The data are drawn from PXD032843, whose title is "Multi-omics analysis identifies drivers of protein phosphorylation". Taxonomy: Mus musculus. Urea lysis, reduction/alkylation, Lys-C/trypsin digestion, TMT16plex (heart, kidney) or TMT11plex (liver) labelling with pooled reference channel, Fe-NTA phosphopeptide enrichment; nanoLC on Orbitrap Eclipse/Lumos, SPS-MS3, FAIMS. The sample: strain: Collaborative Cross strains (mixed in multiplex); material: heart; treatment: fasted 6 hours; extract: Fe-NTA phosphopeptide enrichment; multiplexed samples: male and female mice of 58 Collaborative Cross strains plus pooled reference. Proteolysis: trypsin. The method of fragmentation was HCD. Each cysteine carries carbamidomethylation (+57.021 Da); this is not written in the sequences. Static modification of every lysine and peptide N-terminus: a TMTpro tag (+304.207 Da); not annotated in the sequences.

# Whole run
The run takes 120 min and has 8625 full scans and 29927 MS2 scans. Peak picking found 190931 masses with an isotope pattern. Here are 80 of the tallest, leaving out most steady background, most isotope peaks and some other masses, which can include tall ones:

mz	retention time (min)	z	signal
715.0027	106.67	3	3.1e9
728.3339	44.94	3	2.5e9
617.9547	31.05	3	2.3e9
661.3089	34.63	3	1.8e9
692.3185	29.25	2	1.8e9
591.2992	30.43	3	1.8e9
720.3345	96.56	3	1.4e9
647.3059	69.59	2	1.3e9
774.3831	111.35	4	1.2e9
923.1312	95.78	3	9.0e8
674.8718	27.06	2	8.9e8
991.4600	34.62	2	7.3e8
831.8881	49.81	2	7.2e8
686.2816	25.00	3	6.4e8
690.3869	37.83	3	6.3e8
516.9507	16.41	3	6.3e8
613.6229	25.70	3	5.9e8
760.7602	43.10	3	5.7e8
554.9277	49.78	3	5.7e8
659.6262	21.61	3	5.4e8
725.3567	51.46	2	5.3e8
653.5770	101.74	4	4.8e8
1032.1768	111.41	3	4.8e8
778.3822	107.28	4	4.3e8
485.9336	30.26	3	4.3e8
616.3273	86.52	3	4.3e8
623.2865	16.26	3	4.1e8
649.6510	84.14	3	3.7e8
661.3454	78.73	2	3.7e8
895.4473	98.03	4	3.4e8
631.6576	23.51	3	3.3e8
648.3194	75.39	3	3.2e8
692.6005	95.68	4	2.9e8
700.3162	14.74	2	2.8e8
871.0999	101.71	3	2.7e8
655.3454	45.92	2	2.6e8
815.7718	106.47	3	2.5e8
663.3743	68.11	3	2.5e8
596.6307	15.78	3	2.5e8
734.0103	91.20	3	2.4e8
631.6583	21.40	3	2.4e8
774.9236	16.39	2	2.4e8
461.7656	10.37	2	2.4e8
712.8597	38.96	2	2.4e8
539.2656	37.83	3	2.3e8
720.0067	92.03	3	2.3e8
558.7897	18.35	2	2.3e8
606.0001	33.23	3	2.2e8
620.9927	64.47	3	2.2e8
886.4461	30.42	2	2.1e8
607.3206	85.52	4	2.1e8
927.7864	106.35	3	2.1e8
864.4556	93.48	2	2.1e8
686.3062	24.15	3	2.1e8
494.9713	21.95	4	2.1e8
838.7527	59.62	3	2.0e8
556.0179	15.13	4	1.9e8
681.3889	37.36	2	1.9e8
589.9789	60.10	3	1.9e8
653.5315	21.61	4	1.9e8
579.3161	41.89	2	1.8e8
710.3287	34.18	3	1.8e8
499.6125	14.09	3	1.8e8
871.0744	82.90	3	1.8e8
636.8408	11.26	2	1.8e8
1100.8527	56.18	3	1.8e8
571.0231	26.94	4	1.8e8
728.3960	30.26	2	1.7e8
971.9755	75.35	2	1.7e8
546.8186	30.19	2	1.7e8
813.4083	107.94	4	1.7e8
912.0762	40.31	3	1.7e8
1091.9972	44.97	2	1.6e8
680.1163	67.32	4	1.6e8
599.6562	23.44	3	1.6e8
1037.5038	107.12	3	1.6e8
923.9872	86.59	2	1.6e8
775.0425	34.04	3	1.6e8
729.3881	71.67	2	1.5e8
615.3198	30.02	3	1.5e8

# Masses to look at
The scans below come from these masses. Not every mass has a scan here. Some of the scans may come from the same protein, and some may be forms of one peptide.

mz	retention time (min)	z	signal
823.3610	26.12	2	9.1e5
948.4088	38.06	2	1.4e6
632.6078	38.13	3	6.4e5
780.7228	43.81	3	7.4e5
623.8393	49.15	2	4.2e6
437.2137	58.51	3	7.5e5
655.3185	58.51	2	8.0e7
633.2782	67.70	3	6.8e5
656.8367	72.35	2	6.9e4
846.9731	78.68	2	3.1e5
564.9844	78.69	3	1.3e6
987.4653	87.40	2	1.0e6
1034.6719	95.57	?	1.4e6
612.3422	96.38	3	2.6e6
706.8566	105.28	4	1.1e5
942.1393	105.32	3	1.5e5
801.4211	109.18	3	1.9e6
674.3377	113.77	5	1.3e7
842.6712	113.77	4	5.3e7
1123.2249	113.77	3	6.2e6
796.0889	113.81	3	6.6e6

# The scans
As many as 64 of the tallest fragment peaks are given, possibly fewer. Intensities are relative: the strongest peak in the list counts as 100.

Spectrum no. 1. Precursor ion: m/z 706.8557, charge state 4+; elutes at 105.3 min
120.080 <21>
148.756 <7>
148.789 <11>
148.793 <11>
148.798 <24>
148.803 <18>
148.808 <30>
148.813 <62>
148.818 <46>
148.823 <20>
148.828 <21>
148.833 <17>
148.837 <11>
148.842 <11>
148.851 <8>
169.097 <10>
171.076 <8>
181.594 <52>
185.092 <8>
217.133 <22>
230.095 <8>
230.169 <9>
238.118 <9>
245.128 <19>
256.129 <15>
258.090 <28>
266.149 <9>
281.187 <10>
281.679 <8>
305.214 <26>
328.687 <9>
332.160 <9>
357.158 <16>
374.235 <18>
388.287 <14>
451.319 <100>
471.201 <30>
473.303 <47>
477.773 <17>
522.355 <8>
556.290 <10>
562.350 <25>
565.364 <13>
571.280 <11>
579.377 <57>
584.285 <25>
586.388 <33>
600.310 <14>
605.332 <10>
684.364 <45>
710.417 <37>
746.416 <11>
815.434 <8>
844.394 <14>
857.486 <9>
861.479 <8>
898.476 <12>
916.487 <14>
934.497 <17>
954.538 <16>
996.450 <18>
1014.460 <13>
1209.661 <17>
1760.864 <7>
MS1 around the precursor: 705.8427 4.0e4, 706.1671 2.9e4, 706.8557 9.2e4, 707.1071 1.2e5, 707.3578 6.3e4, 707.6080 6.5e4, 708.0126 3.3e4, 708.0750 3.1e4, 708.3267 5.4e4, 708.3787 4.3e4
Peptide: S(ph)VLCSTPCVNIPASPFMQK
Certainty: 99%
Peak annotations: 120.080 (imm F), 169.097 (int. PA), 185.092 (int. SP), 217.133 (int. PF-CO), 230.095 (int. PC-CO), 238.118 (int. PAS-H2O), 245.128 (int. PF), 256.129 (int. PAS), 258.090 (int. PC), 281.679 (y2-NH3++), 305.214 (whole tag), 332.160 (int. SPF), 357.158 (int. PCV), 451.319 (y1), 471.201 (int. PCVN), 473.303 (b2-H3PO4), 477.773 (y5++), 562.350 (y2-NH3), 571.280 (b2), 579.377 (y2), 584.285 (int. PCVNI), 586.388 (b3-H3PO4), 605.332 (y8++), 684.364 (b3), 710.417 (y3), 746.416 (b4-H3PO4), 844.394 (b4), 857.486 (y4), 934.497 (b6-H3PO4), 954.538 (y5), 1014.460 (b6-H2O), 1209.661 (y8)

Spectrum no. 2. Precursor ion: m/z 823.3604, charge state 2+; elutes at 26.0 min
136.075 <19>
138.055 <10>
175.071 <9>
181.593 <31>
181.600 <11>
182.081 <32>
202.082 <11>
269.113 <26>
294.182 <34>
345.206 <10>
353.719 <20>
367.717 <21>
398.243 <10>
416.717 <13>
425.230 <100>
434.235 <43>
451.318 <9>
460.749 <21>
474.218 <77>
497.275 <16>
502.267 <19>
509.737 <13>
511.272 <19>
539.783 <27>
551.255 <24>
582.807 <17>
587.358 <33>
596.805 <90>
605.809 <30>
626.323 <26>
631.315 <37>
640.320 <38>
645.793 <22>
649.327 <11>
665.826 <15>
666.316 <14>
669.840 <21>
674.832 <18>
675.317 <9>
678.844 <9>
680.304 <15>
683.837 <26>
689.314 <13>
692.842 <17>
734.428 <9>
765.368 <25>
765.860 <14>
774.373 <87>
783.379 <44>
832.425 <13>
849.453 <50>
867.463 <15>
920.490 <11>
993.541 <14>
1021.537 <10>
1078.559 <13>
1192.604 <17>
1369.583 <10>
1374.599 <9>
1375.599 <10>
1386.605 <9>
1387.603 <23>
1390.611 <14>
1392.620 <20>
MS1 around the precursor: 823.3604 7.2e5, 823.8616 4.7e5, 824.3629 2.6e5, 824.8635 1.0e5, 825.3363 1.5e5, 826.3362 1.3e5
Peptide: RGS(ph)FDATGNSSY
Certainty: 80%
Peak annotations: 136.075 (imm Y), 175.071 (int. SS), 182.081 (y1), 202.082 (int. NS), 269.113 (y2), 460.749 (b6-H3PO4++), 509.737 (b6++), 511.272 (b7-H3PO4++), 539.783 (b8-H3PO4++), 551.255 (b7-H2O++), 587.358 (b3-H3PO4), 596.805 (b9-H3PO4++), 640.320 (b10-H3PO4++), 645.793 (b9++), 680.304 (b10-H2O++), 683.837 (b11-H3PO4++), 689.314 (b10++), 734.428 (b4-H3PO4), 774.373 (prec-H3PO4++), 849.453 (b5-H3PO4), 920.490 (b6-H3PO4), 1021.537 (b7-H3PO4), 1078.559 (b8-H3PO4), 1192.604 (b9-H3PO4)

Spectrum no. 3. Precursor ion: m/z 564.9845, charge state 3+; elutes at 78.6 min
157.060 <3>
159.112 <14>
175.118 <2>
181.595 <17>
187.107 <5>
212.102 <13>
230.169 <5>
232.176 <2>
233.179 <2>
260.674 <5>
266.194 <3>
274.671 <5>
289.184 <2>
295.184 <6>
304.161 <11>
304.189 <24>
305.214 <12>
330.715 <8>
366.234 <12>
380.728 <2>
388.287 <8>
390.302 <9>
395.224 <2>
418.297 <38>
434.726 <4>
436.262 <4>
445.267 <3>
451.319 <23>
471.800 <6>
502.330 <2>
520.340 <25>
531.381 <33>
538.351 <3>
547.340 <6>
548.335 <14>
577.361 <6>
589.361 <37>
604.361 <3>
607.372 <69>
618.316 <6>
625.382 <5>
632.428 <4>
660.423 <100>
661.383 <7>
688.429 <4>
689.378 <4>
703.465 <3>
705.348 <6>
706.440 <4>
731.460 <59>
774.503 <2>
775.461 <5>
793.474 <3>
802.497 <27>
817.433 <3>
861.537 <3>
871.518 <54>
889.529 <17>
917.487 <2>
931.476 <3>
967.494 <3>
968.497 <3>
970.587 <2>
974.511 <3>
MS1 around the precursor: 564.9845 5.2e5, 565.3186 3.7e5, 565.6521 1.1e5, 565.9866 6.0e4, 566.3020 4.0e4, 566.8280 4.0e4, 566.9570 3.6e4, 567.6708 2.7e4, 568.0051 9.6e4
Peptide: LLEAASVSS(ph)K
Certainty: 98%
Peak annotations: 159.112 (int. SV-CO), 187.107 (int. SV), 260.674 (y2-H3PO4++), 304.189 (y3-H3PO4++), 305.214 (whole tag), 390.302 (a1), 418.297 (b1), 451.319 (y1), 520.340 (y2-H3PO4), 531.381 (b2), 607.372 (y3-H3PO4), 618.316 (y2), 632.428 (a3), 660.423 (b3), 703.465 (a4), 705.348 (y3), 706.440 (y4-H3PO4), 731.460 (b4), 774.503 (a5), 793.474 (y5-H3PO4), 802.497 (b5), 861.537 (a6), 871.518 (b6-H2O), 889.529 (b6), 970.587 (b7-H2O)

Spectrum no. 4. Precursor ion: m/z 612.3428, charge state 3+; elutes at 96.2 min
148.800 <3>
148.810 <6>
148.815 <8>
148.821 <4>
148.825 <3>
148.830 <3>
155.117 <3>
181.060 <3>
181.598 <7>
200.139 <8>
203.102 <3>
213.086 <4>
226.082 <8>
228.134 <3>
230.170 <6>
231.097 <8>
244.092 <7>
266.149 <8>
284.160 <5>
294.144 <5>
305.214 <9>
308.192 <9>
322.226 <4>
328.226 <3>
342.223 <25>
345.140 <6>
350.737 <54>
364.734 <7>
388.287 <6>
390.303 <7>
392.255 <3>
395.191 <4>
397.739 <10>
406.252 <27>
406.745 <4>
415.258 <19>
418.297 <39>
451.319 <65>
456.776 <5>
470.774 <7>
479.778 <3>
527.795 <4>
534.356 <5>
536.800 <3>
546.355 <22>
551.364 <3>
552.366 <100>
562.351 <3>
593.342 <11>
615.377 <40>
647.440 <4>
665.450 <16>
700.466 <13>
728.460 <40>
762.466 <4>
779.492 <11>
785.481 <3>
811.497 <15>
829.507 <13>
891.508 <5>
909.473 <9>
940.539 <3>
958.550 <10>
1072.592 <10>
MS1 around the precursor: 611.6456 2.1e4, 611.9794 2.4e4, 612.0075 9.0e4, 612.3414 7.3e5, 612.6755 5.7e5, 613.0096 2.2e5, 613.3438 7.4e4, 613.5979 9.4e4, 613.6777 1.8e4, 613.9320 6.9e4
Peptide: LQS(ph)LTENLTK
Certainty: 99%
Peak annotations: 200.139 (int. NL-CO), 203.102 (int. TE-CO), 213.086 (int. TE-H2O), 226.082 (int. EN-H2O), 228.134 (int. NL), 231.097 (int. TE), 244.092 (int. EN), 305.214 (whole tag), 345.140 (int. TEN), 390.303 (a1), 418.297 (b1), 451.319 (y1), 534.356 (y2-H2O), 546.355 (b2), 552.366 (y2), 615.377 (b3-H3PO4), 647.440 (y3-H2O), 665.450 (y3), 728.460 (b4-H3PO4), 762.466 (y4-NH3), 779.492 (y4), 829.507 (b5-H3PO4), 891.508 (y5-NH3), 909.473 (b5-H2O), 958.550 (b6-H3PO4), 1072.592 (b7-H3PO4)

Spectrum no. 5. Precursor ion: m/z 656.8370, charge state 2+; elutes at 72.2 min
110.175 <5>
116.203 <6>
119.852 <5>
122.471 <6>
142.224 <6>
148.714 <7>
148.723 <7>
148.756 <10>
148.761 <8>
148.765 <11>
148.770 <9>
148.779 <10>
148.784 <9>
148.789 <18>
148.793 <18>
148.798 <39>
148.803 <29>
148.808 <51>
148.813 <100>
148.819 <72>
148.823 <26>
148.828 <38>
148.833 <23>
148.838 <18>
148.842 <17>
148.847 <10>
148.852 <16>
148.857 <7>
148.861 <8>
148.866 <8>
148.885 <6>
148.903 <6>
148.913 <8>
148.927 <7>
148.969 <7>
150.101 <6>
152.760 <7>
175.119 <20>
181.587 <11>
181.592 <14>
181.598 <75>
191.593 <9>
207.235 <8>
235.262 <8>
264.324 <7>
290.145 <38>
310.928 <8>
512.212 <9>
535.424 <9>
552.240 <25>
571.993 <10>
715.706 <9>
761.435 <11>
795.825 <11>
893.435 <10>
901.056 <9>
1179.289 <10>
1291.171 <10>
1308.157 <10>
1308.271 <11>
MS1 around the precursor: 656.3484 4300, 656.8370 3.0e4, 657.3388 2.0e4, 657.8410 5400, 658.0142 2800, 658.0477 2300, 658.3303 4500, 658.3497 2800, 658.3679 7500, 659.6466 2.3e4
Peptide: DLIDFDDR
Certainty: 65%
Peak annotations: 175.119 (y1), 290.145 (y2), 552.240 (y4), 761.435 (b4), 893.435 (y7)

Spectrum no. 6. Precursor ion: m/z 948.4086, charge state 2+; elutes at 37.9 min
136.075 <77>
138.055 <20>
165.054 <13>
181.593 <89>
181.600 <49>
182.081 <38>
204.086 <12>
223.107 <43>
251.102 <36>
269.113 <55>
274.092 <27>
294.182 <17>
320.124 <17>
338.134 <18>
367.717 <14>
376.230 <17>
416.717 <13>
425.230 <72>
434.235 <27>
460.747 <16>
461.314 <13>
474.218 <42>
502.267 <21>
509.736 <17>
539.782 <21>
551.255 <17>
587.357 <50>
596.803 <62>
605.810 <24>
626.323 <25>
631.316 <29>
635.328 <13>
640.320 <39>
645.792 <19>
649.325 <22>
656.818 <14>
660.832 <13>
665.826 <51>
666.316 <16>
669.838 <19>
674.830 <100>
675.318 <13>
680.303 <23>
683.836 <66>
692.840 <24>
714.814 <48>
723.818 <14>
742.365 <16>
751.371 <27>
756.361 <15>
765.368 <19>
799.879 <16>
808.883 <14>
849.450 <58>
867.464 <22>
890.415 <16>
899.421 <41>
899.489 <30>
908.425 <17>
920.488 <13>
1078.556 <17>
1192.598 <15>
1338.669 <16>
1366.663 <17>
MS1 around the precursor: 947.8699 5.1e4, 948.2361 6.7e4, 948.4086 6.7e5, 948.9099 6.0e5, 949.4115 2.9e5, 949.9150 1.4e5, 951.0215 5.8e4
Peptide: RGS(ph)FDATGNSSYSY
Certainty: 99%
Peak annotations: 136.075 (imm Y), 182.081 (y1), 251.102 (y2-H2O), 269.113 (y2), 320.124 (int. SSY-H2O), 338.134 (int. SSY), 461.314 (b1), 539.782 (b8-H3PO4++), 551.255 (b7-H2O++), 587.357 (b3-H3PO4), 596.803 (b9-H3PO4++), 640.320 (b10-H3PO4++), 645.792 (b9++), 680.303 (b10-H2O++), 683.836 (b11-H3PO4++), 723.818 (b11-H2O++), 765.368 (b12-H3PO4++), 808.883 (b13-H3PO4++), 849.450 (b5-H3PO4), 899.421 (prec-H3PO4++), 920.488 (b6-H3PO4), 1078.556 (b8-H3PO4), 1192.598 (b9-H3PO4), 1366.663 (b11-H3PO4)

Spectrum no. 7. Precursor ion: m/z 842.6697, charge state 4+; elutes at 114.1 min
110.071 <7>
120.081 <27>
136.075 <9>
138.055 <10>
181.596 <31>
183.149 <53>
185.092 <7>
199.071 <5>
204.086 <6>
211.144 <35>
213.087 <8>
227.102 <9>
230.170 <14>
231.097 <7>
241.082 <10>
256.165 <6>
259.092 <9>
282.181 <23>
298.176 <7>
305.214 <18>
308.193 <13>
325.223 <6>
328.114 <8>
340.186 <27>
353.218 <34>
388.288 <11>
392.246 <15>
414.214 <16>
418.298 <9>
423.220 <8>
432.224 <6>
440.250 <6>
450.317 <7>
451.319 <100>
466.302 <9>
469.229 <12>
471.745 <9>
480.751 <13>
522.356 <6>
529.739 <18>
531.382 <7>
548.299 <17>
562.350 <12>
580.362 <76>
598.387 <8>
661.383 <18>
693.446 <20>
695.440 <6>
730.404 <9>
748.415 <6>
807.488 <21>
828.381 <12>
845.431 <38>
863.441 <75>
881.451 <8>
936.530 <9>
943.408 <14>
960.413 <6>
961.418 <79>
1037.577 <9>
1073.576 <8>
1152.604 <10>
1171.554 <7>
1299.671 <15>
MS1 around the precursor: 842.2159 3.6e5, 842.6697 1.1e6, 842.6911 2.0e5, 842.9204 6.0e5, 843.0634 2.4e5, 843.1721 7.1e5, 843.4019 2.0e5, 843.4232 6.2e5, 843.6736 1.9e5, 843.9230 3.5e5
Peptide: SSS(ph)LSDPLEESSPIAAIFDTENLEK
Certainty: 50%
Runners-up: SS(ph)SLSDPLEESSPIAAIFDTENLEK (confidence 45%)
Peak annotations, assuming the first: 120.081 (imm F), 183.149 (int. PL-CO), 185.092 (int. SP), 211.144 (int. PL), 213.087 (int. DP), 231.097 (int. TE), 241.082 (int. EE-H2O), 256.165 (int. IAA), 259.092 (int. EE), 282.181 (int. PIA), 298.176 (int. SPI), 305.214 (whole tag), 340.186 (int. PLE), 353.218 (int. PIAA), 392.246 (b1), 451.319 (y1), 466.302 (int. PIAAI), 469.229 (int. PLEE), 548.299 (b3-H3PO4), 562.350 (y2-H2O), 580.362 (y2), 661.383 (b4-H3PO4), 693.446 (y3), 748.415 (b5-H3PO4), 807.488 (y4), 828.381 (b5-H2O), 863.441 (b6-H3PO4), 936.530 (y5), 943.408 (b6-H2O), 961.418 (b6), 1037.577 (y6), 1073.576 (b8-H3PO4), 1152.604 (y7), 1171.554 (b8), 1299.671 (y8)

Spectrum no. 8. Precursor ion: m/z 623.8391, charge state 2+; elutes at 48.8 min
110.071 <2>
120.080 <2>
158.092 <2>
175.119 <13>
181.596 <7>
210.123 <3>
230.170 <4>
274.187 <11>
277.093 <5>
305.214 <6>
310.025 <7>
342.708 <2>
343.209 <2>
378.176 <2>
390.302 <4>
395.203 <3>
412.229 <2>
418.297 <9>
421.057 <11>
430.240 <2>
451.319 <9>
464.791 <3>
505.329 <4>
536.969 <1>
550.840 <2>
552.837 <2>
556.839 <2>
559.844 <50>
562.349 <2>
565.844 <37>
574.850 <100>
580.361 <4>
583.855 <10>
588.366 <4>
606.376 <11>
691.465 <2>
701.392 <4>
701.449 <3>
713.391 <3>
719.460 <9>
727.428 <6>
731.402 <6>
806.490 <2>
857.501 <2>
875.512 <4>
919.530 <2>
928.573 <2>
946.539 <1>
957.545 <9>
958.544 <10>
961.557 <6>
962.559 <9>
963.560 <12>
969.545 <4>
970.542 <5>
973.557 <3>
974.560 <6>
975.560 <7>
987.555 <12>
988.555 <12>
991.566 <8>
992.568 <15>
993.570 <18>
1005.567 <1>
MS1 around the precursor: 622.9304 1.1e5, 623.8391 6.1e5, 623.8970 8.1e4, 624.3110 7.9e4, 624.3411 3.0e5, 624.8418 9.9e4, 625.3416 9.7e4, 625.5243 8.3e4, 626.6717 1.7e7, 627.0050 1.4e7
Peptide: ISTISS(ph)VR
Certainty: 98%
Peak annotations: 158.092 (y1-NH3), 175.119 (y1), 274.187 (y2), 305.214 (whole tag), 343.209 (y3-H3PO4), 390.302 (a1), 418.297 (b1), 430.240 (y4-H3PO4), 505.329 (b2), 574.850 (prec-H3PO4++), 588.366 (b3-H2O), 606.376 (b3), 691.465 (a4), 701.449 (b4-H2O), 719.460 (b4), 731.402 (y7-H3PO4), 806.490 (b5), 875.512 (b6-H3PO4)

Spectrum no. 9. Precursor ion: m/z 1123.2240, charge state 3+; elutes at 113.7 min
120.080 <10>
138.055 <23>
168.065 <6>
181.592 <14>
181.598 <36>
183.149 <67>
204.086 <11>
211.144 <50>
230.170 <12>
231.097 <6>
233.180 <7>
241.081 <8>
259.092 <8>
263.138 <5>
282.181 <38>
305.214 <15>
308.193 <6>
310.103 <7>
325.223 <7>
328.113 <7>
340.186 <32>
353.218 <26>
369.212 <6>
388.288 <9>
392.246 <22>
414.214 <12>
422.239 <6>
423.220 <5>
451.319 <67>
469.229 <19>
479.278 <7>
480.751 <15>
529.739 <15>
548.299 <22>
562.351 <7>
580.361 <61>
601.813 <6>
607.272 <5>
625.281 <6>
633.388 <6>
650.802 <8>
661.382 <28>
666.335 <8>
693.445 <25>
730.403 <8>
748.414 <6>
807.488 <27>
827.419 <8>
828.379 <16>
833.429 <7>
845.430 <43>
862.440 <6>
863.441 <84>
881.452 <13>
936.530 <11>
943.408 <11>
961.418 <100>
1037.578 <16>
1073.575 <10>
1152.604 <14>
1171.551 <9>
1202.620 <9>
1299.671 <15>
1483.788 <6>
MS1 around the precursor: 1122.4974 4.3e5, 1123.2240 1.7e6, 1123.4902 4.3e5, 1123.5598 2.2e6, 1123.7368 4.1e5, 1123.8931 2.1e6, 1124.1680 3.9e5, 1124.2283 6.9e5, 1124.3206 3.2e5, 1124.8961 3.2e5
Peptide: SSS(ph)LSDPLEESSPIAAIFDTENLEK
Certainty: 95%
Peak annotations: 120.080 (imm F), 183.149 (int. PL-CO), 211.144 (int. PL), 231.097 (int. TE), 241.081 (int. EE-H2O), 259.092 (int. EE), 282.181 (int. PIA), 305.214 (whole tag), 340.186 (int. PLE), 353.218 (int. PIAA), 369.212 (int. SPIA), 392.246 (b1), 451.319 (y1), 469.229 (int. PLEE), 479.278 (b2), 548.299 (b3-H3PO4), 562.351 (y2-H2O), 580.361 (y2), 661.382 (b4-H3PO4), 693.445 (y3), 748.414 (b5-H3PO4), 807.488 (y4), 828.379 (b5-H2O), 863.441 (b6-H3PO4), 936.530 (y5), 943.408 (b6-H2O), 961.418 (b6), 1037.578 (y6), 1073.575 (b8-H3PO4), 1152.604 (y7), 1171.551 (b8), 1202.620 (b9-H3PO4), 1299.671 (y8), 1483.788 (y10)

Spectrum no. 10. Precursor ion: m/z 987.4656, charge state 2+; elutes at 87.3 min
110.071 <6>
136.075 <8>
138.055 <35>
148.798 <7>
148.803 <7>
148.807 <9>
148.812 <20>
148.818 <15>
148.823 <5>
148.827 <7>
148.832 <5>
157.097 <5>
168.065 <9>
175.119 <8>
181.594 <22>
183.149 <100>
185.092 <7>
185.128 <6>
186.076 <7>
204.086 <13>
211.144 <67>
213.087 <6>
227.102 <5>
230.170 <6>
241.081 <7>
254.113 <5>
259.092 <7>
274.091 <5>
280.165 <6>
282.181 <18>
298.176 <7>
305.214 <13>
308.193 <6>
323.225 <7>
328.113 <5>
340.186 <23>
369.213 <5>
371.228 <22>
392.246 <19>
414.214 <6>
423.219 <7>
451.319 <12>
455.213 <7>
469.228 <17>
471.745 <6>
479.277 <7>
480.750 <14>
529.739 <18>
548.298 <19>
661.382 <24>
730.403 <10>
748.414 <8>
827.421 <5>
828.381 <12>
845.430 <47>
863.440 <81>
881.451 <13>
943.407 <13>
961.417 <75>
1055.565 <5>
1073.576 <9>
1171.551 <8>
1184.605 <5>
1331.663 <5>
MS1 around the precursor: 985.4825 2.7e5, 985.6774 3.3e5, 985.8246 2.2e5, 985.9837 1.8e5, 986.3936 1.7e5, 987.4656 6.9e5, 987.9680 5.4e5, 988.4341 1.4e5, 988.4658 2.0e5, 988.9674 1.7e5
Against scan 9, the neutral mass is about 1393.73 Da lighter. Recurring here: scan 9's b1, b2, b6 and b8.
Peptide: SSS(ph)LSDPLEESSPIAA
Certainty: 95%
Peak annotations: 280.165 (int. SPI-H2O), 282.181 (int. PIA), 298.176 (int. SPI), 305.214 (whole tag), 340.186 (int. PLE), 369.213 (int. SPIA), 371.228 (y4), 392.246 (b1), 455.213 (int. DPLE), 469.228 (int. PLEE), 479.277 (b2), 548.298 (b3-H3PO4), 661.382 (b4-H3PO4), 748.414 (b5-H3PO4), 828.381 (b5-H2O), 863.440 (b6-H3PO4), 943.407 (b6-H2O), 961.417 (b6), 1073.576 (b8-H3PO4), 1171.551 (b8), 1331.663 (b10-H3PO4)

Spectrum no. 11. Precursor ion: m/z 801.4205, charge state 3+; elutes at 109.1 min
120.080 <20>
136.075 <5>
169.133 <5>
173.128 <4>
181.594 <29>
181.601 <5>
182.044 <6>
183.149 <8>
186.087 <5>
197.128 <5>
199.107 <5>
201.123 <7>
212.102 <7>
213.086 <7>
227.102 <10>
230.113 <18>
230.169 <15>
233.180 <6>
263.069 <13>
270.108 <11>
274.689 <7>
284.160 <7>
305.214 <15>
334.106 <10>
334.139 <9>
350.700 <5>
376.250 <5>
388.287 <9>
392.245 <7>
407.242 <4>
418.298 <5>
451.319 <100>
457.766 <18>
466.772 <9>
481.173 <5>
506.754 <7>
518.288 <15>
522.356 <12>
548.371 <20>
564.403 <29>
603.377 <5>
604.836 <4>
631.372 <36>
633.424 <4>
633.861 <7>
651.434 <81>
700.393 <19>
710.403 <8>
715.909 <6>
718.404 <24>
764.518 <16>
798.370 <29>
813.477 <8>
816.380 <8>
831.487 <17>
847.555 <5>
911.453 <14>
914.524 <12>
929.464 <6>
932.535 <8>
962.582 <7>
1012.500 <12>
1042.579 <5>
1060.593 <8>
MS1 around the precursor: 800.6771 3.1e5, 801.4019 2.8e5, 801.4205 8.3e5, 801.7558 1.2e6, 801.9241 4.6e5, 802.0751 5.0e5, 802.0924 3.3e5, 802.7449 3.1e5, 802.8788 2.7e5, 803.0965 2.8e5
Peptide: SGS(ph)LSLTQFADM(ox)ISLK
Certainty: 98%
Peak annotations: 120.080 (imm F), 173.128 (int. LS-CO), 201.123 (int. LS), 212.102 (int. TQ-H2O), 230.113 (int. TQ), 263.069 (int. DM(ox)), 305.214 (whole tag), 334.106 (int. ADM(ox)), 334.139 (int. FAD), 392.245 (b1), 451.319 (y1), 481.173 (int. FADM(ox)), 518.288 (b3-H3PO4), 564.403 (y2), 631.372 (b4-H3PO4), 633.424 (y3-H2O), 651.434 (y3), 718.404 (b5-H3PO4), 764.518 (y4), 798.370 (b5-H2O), 816.380 (b5), 831.487 (b6-H3PO4), 847.555 (y5-CH4SO), 911.453 (b6-H2O), 929.464 (b6), 932.535 (b7-H3PO4), 962.582 (y6-CH4SO), 1012.500 (b7-H2O), 1060.593 (b8-H3PO4)

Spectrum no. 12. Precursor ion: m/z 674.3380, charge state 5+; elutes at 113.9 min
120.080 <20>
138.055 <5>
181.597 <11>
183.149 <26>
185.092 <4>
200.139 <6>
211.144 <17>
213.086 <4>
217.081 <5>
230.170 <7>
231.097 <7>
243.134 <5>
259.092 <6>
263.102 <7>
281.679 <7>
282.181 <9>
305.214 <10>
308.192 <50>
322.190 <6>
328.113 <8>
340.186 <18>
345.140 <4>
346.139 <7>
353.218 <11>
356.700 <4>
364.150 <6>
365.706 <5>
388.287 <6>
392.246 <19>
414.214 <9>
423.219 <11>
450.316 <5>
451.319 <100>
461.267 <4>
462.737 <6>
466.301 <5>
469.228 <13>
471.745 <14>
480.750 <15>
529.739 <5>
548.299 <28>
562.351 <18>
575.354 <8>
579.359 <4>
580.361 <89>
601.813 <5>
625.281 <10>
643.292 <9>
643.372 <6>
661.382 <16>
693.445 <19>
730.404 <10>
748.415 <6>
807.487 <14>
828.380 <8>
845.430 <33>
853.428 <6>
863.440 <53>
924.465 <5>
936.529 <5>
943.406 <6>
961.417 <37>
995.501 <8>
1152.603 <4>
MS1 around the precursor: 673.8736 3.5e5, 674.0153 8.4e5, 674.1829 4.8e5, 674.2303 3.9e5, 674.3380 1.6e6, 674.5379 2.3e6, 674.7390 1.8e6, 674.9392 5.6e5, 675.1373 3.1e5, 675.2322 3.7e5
The same neutral mass as scan 9, in a different charge state and at about the same time. A modification may sit on another residue here, which would move the fragments between the two sites. The peaks in common include scan 9's b1, b6, y1, y2, y3, y4, y5 and y7.
Peptide: SS(ph)SLSDPLEESSPIAAIFDTENLEK
Certainty: 55%
Runners-up: SSS(ph)LSDPLEESSPIAAIFDTENLEK (confidence 40%)
Peak annotations, assuming the first: 120.080 (imm F), 183.149 (int. PL-CO), 185.092 (int. SP), 211.144 (int. PL), 213.086 (int. DP), 217.081 (int. ES), 231.097 (int. TE), 243.134 (int. LE), 259.092 (int. EE), 263.102 (int. FD), 281.679 (y2-H2O++), 282.181 (int. PIA), 305.214 (whole tag), 340.186 (int. PLE), 345.140 (int. TEN), 346.139 (int. FDT-H2O), 353.218 (int. PIAA), 364.150 (int. FDT), 392.246 (b1), 451.319 (y1), 461.267 (b2-H3PO4), 466.301 (int. PIAAI), 469.228 (int. PLEE), 548.299 (b3-H3PO4), 562.351 (y2-H2O), 580.361 (y2), 643.292 (int. PLEESS), 661.382 (b4-H3PO4), 693.445 (y3), 748.415 (b5-H3PO4), 807.487 (y4), 828.380 (b5-H2O), 863.440 (b6-H3PO4), 936.529 (y5), 943.406 (b6-H2O), 961.417 (b6), 1152.603 (y7)

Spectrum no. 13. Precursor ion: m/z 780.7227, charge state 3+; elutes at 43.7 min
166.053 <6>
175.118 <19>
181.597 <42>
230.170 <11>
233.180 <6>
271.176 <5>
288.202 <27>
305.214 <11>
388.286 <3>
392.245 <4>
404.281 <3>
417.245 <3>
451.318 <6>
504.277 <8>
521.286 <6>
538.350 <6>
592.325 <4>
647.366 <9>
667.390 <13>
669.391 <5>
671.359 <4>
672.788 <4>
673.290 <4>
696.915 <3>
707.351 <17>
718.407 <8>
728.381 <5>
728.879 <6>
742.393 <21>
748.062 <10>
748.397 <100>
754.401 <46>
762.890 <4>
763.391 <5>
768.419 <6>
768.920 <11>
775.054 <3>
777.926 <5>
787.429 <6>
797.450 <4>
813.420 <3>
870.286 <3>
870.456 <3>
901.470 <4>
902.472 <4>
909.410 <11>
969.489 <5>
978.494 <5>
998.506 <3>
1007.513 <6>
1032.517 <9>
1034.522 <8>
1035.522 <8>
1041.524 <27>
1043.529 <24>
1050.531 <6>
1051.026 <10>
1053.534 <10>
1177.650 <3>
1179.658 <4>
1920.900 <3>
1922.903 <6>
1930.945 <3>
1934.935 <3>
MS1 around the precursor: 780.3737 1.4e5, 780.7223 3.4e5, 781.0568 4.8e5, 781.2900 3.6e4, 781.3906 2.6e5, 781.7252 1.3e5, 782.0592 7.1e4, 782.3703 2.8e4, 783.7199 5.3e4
Peptide: SEADSDKNS(ph)TISELR
Certainty: 99%
Peak annotations: 175.118 (y1), 271.176 (y2-NH3), 288.202 (y2), 305.214 (whole tag), 392.245 (b1), 417.245 (y3), 504.277 (y4), 521.286 (b2), 592.325 (b3), 667.390 (y9-H3PO4++), 671.359 (b7++), 707.351 (b4), 718.407 (y6), 728.381 (b8++), 728.879 (b8++ isotope), 748.062 (prec-H3PO4+++), 762.890 (b9-H3PO4++), 763.391 (b9-H3PO4++ isotope), 768.419 (y11-H3PO4++), 775.054 (prec-NH3+++), 787.429 (y7-H3PO4), 813.420 (b10-H3PO4++), 901.470 (y8-H3PO4), 902.472 (y8-H3PO4 isotope), 909.410 (b6)

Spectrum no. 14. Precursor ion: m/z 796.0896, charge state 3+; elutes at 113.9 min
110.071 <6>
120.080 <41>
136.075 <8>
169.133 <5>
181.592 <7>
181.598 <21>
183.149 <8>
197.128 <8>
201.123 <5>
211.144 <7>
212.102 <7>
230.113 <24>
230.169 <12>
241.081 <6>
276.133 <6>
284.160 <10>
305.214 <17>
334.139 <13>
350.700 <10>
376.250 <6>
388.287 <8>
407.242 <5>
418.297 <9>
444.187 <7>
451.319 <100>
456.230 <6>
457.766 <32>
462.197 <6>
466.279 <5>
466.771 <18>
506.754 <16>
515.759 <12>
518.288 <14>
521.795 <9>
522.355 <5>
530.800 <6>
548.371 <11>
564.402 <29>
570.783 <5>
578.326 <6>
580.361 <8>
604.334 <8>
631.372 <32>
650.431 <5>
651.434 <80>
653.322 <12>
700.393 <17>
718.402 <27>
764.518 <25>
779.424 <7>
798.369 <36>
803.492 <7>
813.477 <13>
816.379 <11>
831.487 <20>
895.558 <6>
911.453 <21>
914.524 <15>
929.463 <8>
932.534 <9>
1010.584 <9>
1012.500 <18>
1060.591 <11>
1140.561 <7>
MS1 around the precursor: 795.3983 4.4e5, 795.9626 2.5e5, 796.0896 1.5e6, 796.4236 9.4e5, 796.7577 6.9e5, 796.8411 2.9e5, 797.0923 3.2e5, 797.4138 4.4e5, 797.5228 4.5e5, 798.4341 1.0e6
Relative to scan 11, the neutral mass is about 15.99 Da lighter. The peaks in common include scan 11's b5, b6, y1, y2, y3 and y4.
Peptide: SGS(ph)LSLTQFADMISLK
Certainty: 70%
Runners-up: S(ph)GSLSLTQFADMISLK (confidence 25%)
Peak annotations, assuming the first: 120.080 (imm F), 201.123 (int. LS), 212.102 (int. TQ-H2O), 230.113 (int. TQ), 276.133 (int. QF), 305.214 (whole tag), 334.139 (int. FAD), 451.319 (y1), 462.197 (int. QFAD), 518.288 (b3-H3PO4), 564.402 (y2), 631.372 (b4-H3PO4), 651.434 (y3), 718.402 (b5-H3PO4), 764.518 (y4), 798.369 (b5-H2O), 816.379 (b5), 831.487 (b6-H3PO4), 895.558 (y5), 911.453 (b6-H2O), 929.463 (b6), 932.534 (b7-H3PO4), 1010.584 (y6), 1012.500 (b7-H2O), 1060.591 (b8-H3PO4), 1140.561 (b8-H2O)

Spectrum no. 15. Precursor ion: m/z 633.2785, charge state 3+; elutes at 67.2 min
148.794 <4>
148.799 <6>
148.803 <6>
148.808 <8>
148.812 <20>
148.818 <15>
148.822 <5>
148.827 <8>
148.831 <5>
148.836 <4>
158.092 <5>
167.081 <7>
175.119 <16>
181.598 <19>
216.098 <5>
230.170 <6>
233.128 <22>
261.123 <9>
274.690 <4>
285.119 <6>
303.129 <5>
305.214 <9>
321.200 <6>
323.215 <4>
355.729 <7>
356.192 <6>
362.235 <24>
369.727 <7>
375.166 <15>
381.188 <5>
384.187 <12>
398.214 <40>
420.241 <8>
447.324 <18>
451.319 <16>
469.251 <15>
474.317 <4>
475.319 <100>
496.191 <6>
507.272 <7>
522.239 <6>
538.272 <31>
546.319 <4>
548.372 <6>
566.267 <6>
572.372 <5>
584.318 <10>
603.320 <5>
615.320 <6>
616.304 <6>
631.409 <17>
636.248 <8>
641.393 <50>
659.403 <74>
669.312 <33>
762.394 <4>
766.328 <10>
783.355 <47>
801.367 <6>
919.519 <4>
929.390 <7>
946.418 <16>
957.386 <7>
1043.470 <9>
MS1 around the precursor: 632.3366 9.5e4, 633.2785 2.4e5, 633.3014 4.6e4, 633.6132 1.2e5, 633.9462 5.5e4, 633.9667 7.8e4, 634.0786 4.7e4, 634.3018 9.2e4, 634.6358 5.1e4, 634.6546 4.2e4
Peptide: GLPSPYNMS(ph)APGS(ph)R
Certainty: 85%
Runners-up: GLPS(ph)PYNMSAPGS(ph)R (confidence 10%); GLPSPY(ph)NMSAPGS(ph)R (confidence 5%)
Peak annotations, assuming the first: 158.092 (y1-NH3), 175.119 (y1), 233.128 (int. PY-CO), 261.123 (int. PY), 305.214 (whole tag), 362.235 (b1), 375.166 (int. PYN), 398.214 (y4-H3PO4), 447.324 (a2), 469.251 (y5-H3PO4), 475.319 (b2), 496.191 (y4), 572.372 (b3), 631.409 (a4), 636.248 (y6-H3PO4), 641.393 (b4-H2O), 659.403 (b4), 919.519 (b6)

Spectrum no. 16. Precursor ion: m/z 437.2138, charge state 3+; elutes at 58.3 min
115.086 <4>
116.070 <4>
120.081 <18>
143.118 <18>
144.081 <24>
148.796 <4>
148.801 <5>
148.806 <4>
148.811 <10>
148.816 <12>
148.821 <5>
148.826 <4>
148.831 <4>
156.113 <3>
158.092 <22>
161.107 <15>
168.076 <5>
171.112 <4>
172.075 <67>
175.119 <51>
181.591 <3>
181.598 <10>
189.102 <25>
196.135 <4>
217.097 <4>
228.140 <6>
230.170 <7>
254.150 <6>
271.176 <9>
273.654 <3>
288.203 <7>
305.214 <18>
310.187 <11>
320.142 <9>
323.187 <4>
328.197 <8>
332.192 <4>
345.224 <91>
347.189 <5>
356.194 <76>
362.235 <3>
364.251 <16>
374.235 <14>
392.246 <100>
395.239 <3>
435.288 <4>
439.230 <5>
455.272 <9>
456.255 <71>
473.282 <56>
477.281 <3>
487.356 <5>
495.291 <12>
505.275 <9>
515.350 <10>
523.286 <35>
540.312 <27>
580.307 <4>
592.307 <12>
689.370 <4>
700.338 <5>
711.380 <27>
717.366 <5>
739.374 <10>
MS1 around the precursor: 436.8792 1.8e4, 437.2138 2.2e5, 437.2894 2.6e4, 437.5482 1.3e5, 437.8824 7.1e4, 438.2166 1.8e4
Peptide: SMS(ph)FQGIR
Certainty: 99%
Peak annotations: 120.081 (imm F), 143.118 (int. GI-CO), 158.092 (y1-NH3), 171.112 (int. GI), 175.119 (y1), 271.176 (y2-NH3), 288.203 (y2), 305.214 (whole tag), 328.197 (y3-NH3), 345.224 (y3), 364.251 (a1), 392.246 (b1), 455.272 (y4-H2O), 456.255 (y4-NH3), 473.282 (y4), 495.291 (a2), 505.275 (b2-H2O), 523.286 (b2), 592.307 (b3-H3PO4), 689.370 (y6-H3PO4), 739.374 (b4-H3PO4)

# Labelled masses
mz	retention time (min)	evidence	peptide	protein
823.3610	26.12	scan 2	RGS(ph)FDATGNSSY (uncertain)	Dsp, if the peptide is right
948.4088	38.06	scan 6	RGS(ph)FDATGNSSYSY	Dsp
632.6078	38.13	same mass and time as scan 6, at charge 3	RGS(ph)FDATGNSSYSY	Dsp
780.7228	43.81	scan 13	SEADSDKNS(ph)TISELR	Dsp
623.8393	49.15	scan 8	ISTISS(ph)VR	Dsp
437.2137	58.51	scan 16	SMS(ph)FQGIR	Dsp
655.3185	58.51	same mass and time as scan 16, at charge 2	SMS(ph)FQGIR	Dsp
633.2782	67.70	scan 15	GLPSPYNMS(ph)APGS(ph)R (site uncertain)	Dsp
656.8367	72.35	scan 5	DLIDFDDR (uncertain)	Dsp, if the peptide is right
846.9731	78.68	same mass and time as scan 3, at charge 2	LLEAASVSS(ph)K	Dsp
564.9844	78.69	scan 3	LLEAASVSS(ph)K	Dsp
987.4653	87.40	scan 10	SSS(ph)LSDPLEESSPIAA	Dsp
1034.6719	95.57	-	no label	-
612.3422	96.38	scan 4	LQS(ph)LTENLTK	Dsp
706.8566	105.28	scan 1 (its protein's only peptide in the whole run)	S(ph)VLCSTPCVNIPASPFMQK	Pbk (rests on one peptide)
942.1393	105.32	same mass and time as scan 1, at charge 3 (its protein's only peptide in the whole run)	S(ph)VLCSTPCVNIPASPFMQK	Pbk (rests on one peptide)
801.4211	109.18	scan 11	SGS(ph)LSLTQFADM(ox)ISLK	Dsp
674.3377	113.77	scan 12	SS(ph)SLSDPLEESSPIAAIFDTENLEK (site uncertain)	Dsp
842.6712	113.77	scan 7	SSS(ph)LSDPLEESSPIAAIFDTENLEK (site uncertain)	Dsp
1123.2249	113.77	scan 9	SSS(ph)LSDPLEESSPIAAIFDTENLEK	Dsp
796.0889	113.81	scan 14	SGS(ph)LSLTQFADMISLK (site uncertain)	Dsp

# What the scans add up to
- Scans 3, 4, 6, 7, 8, 9, 10, 11, 12, 13, 14, 15 and 16: 10 peptides of Desmoplakin (Dsp, E9Q557). These scans cover residues 1718-1727, 1751-1765, 2219-2226, 2561-2576, 2605-2612, 2618-2642, 2814-2837 and 2858-2871 of its 2883 residues. Scans 2 and 5 may belong here too.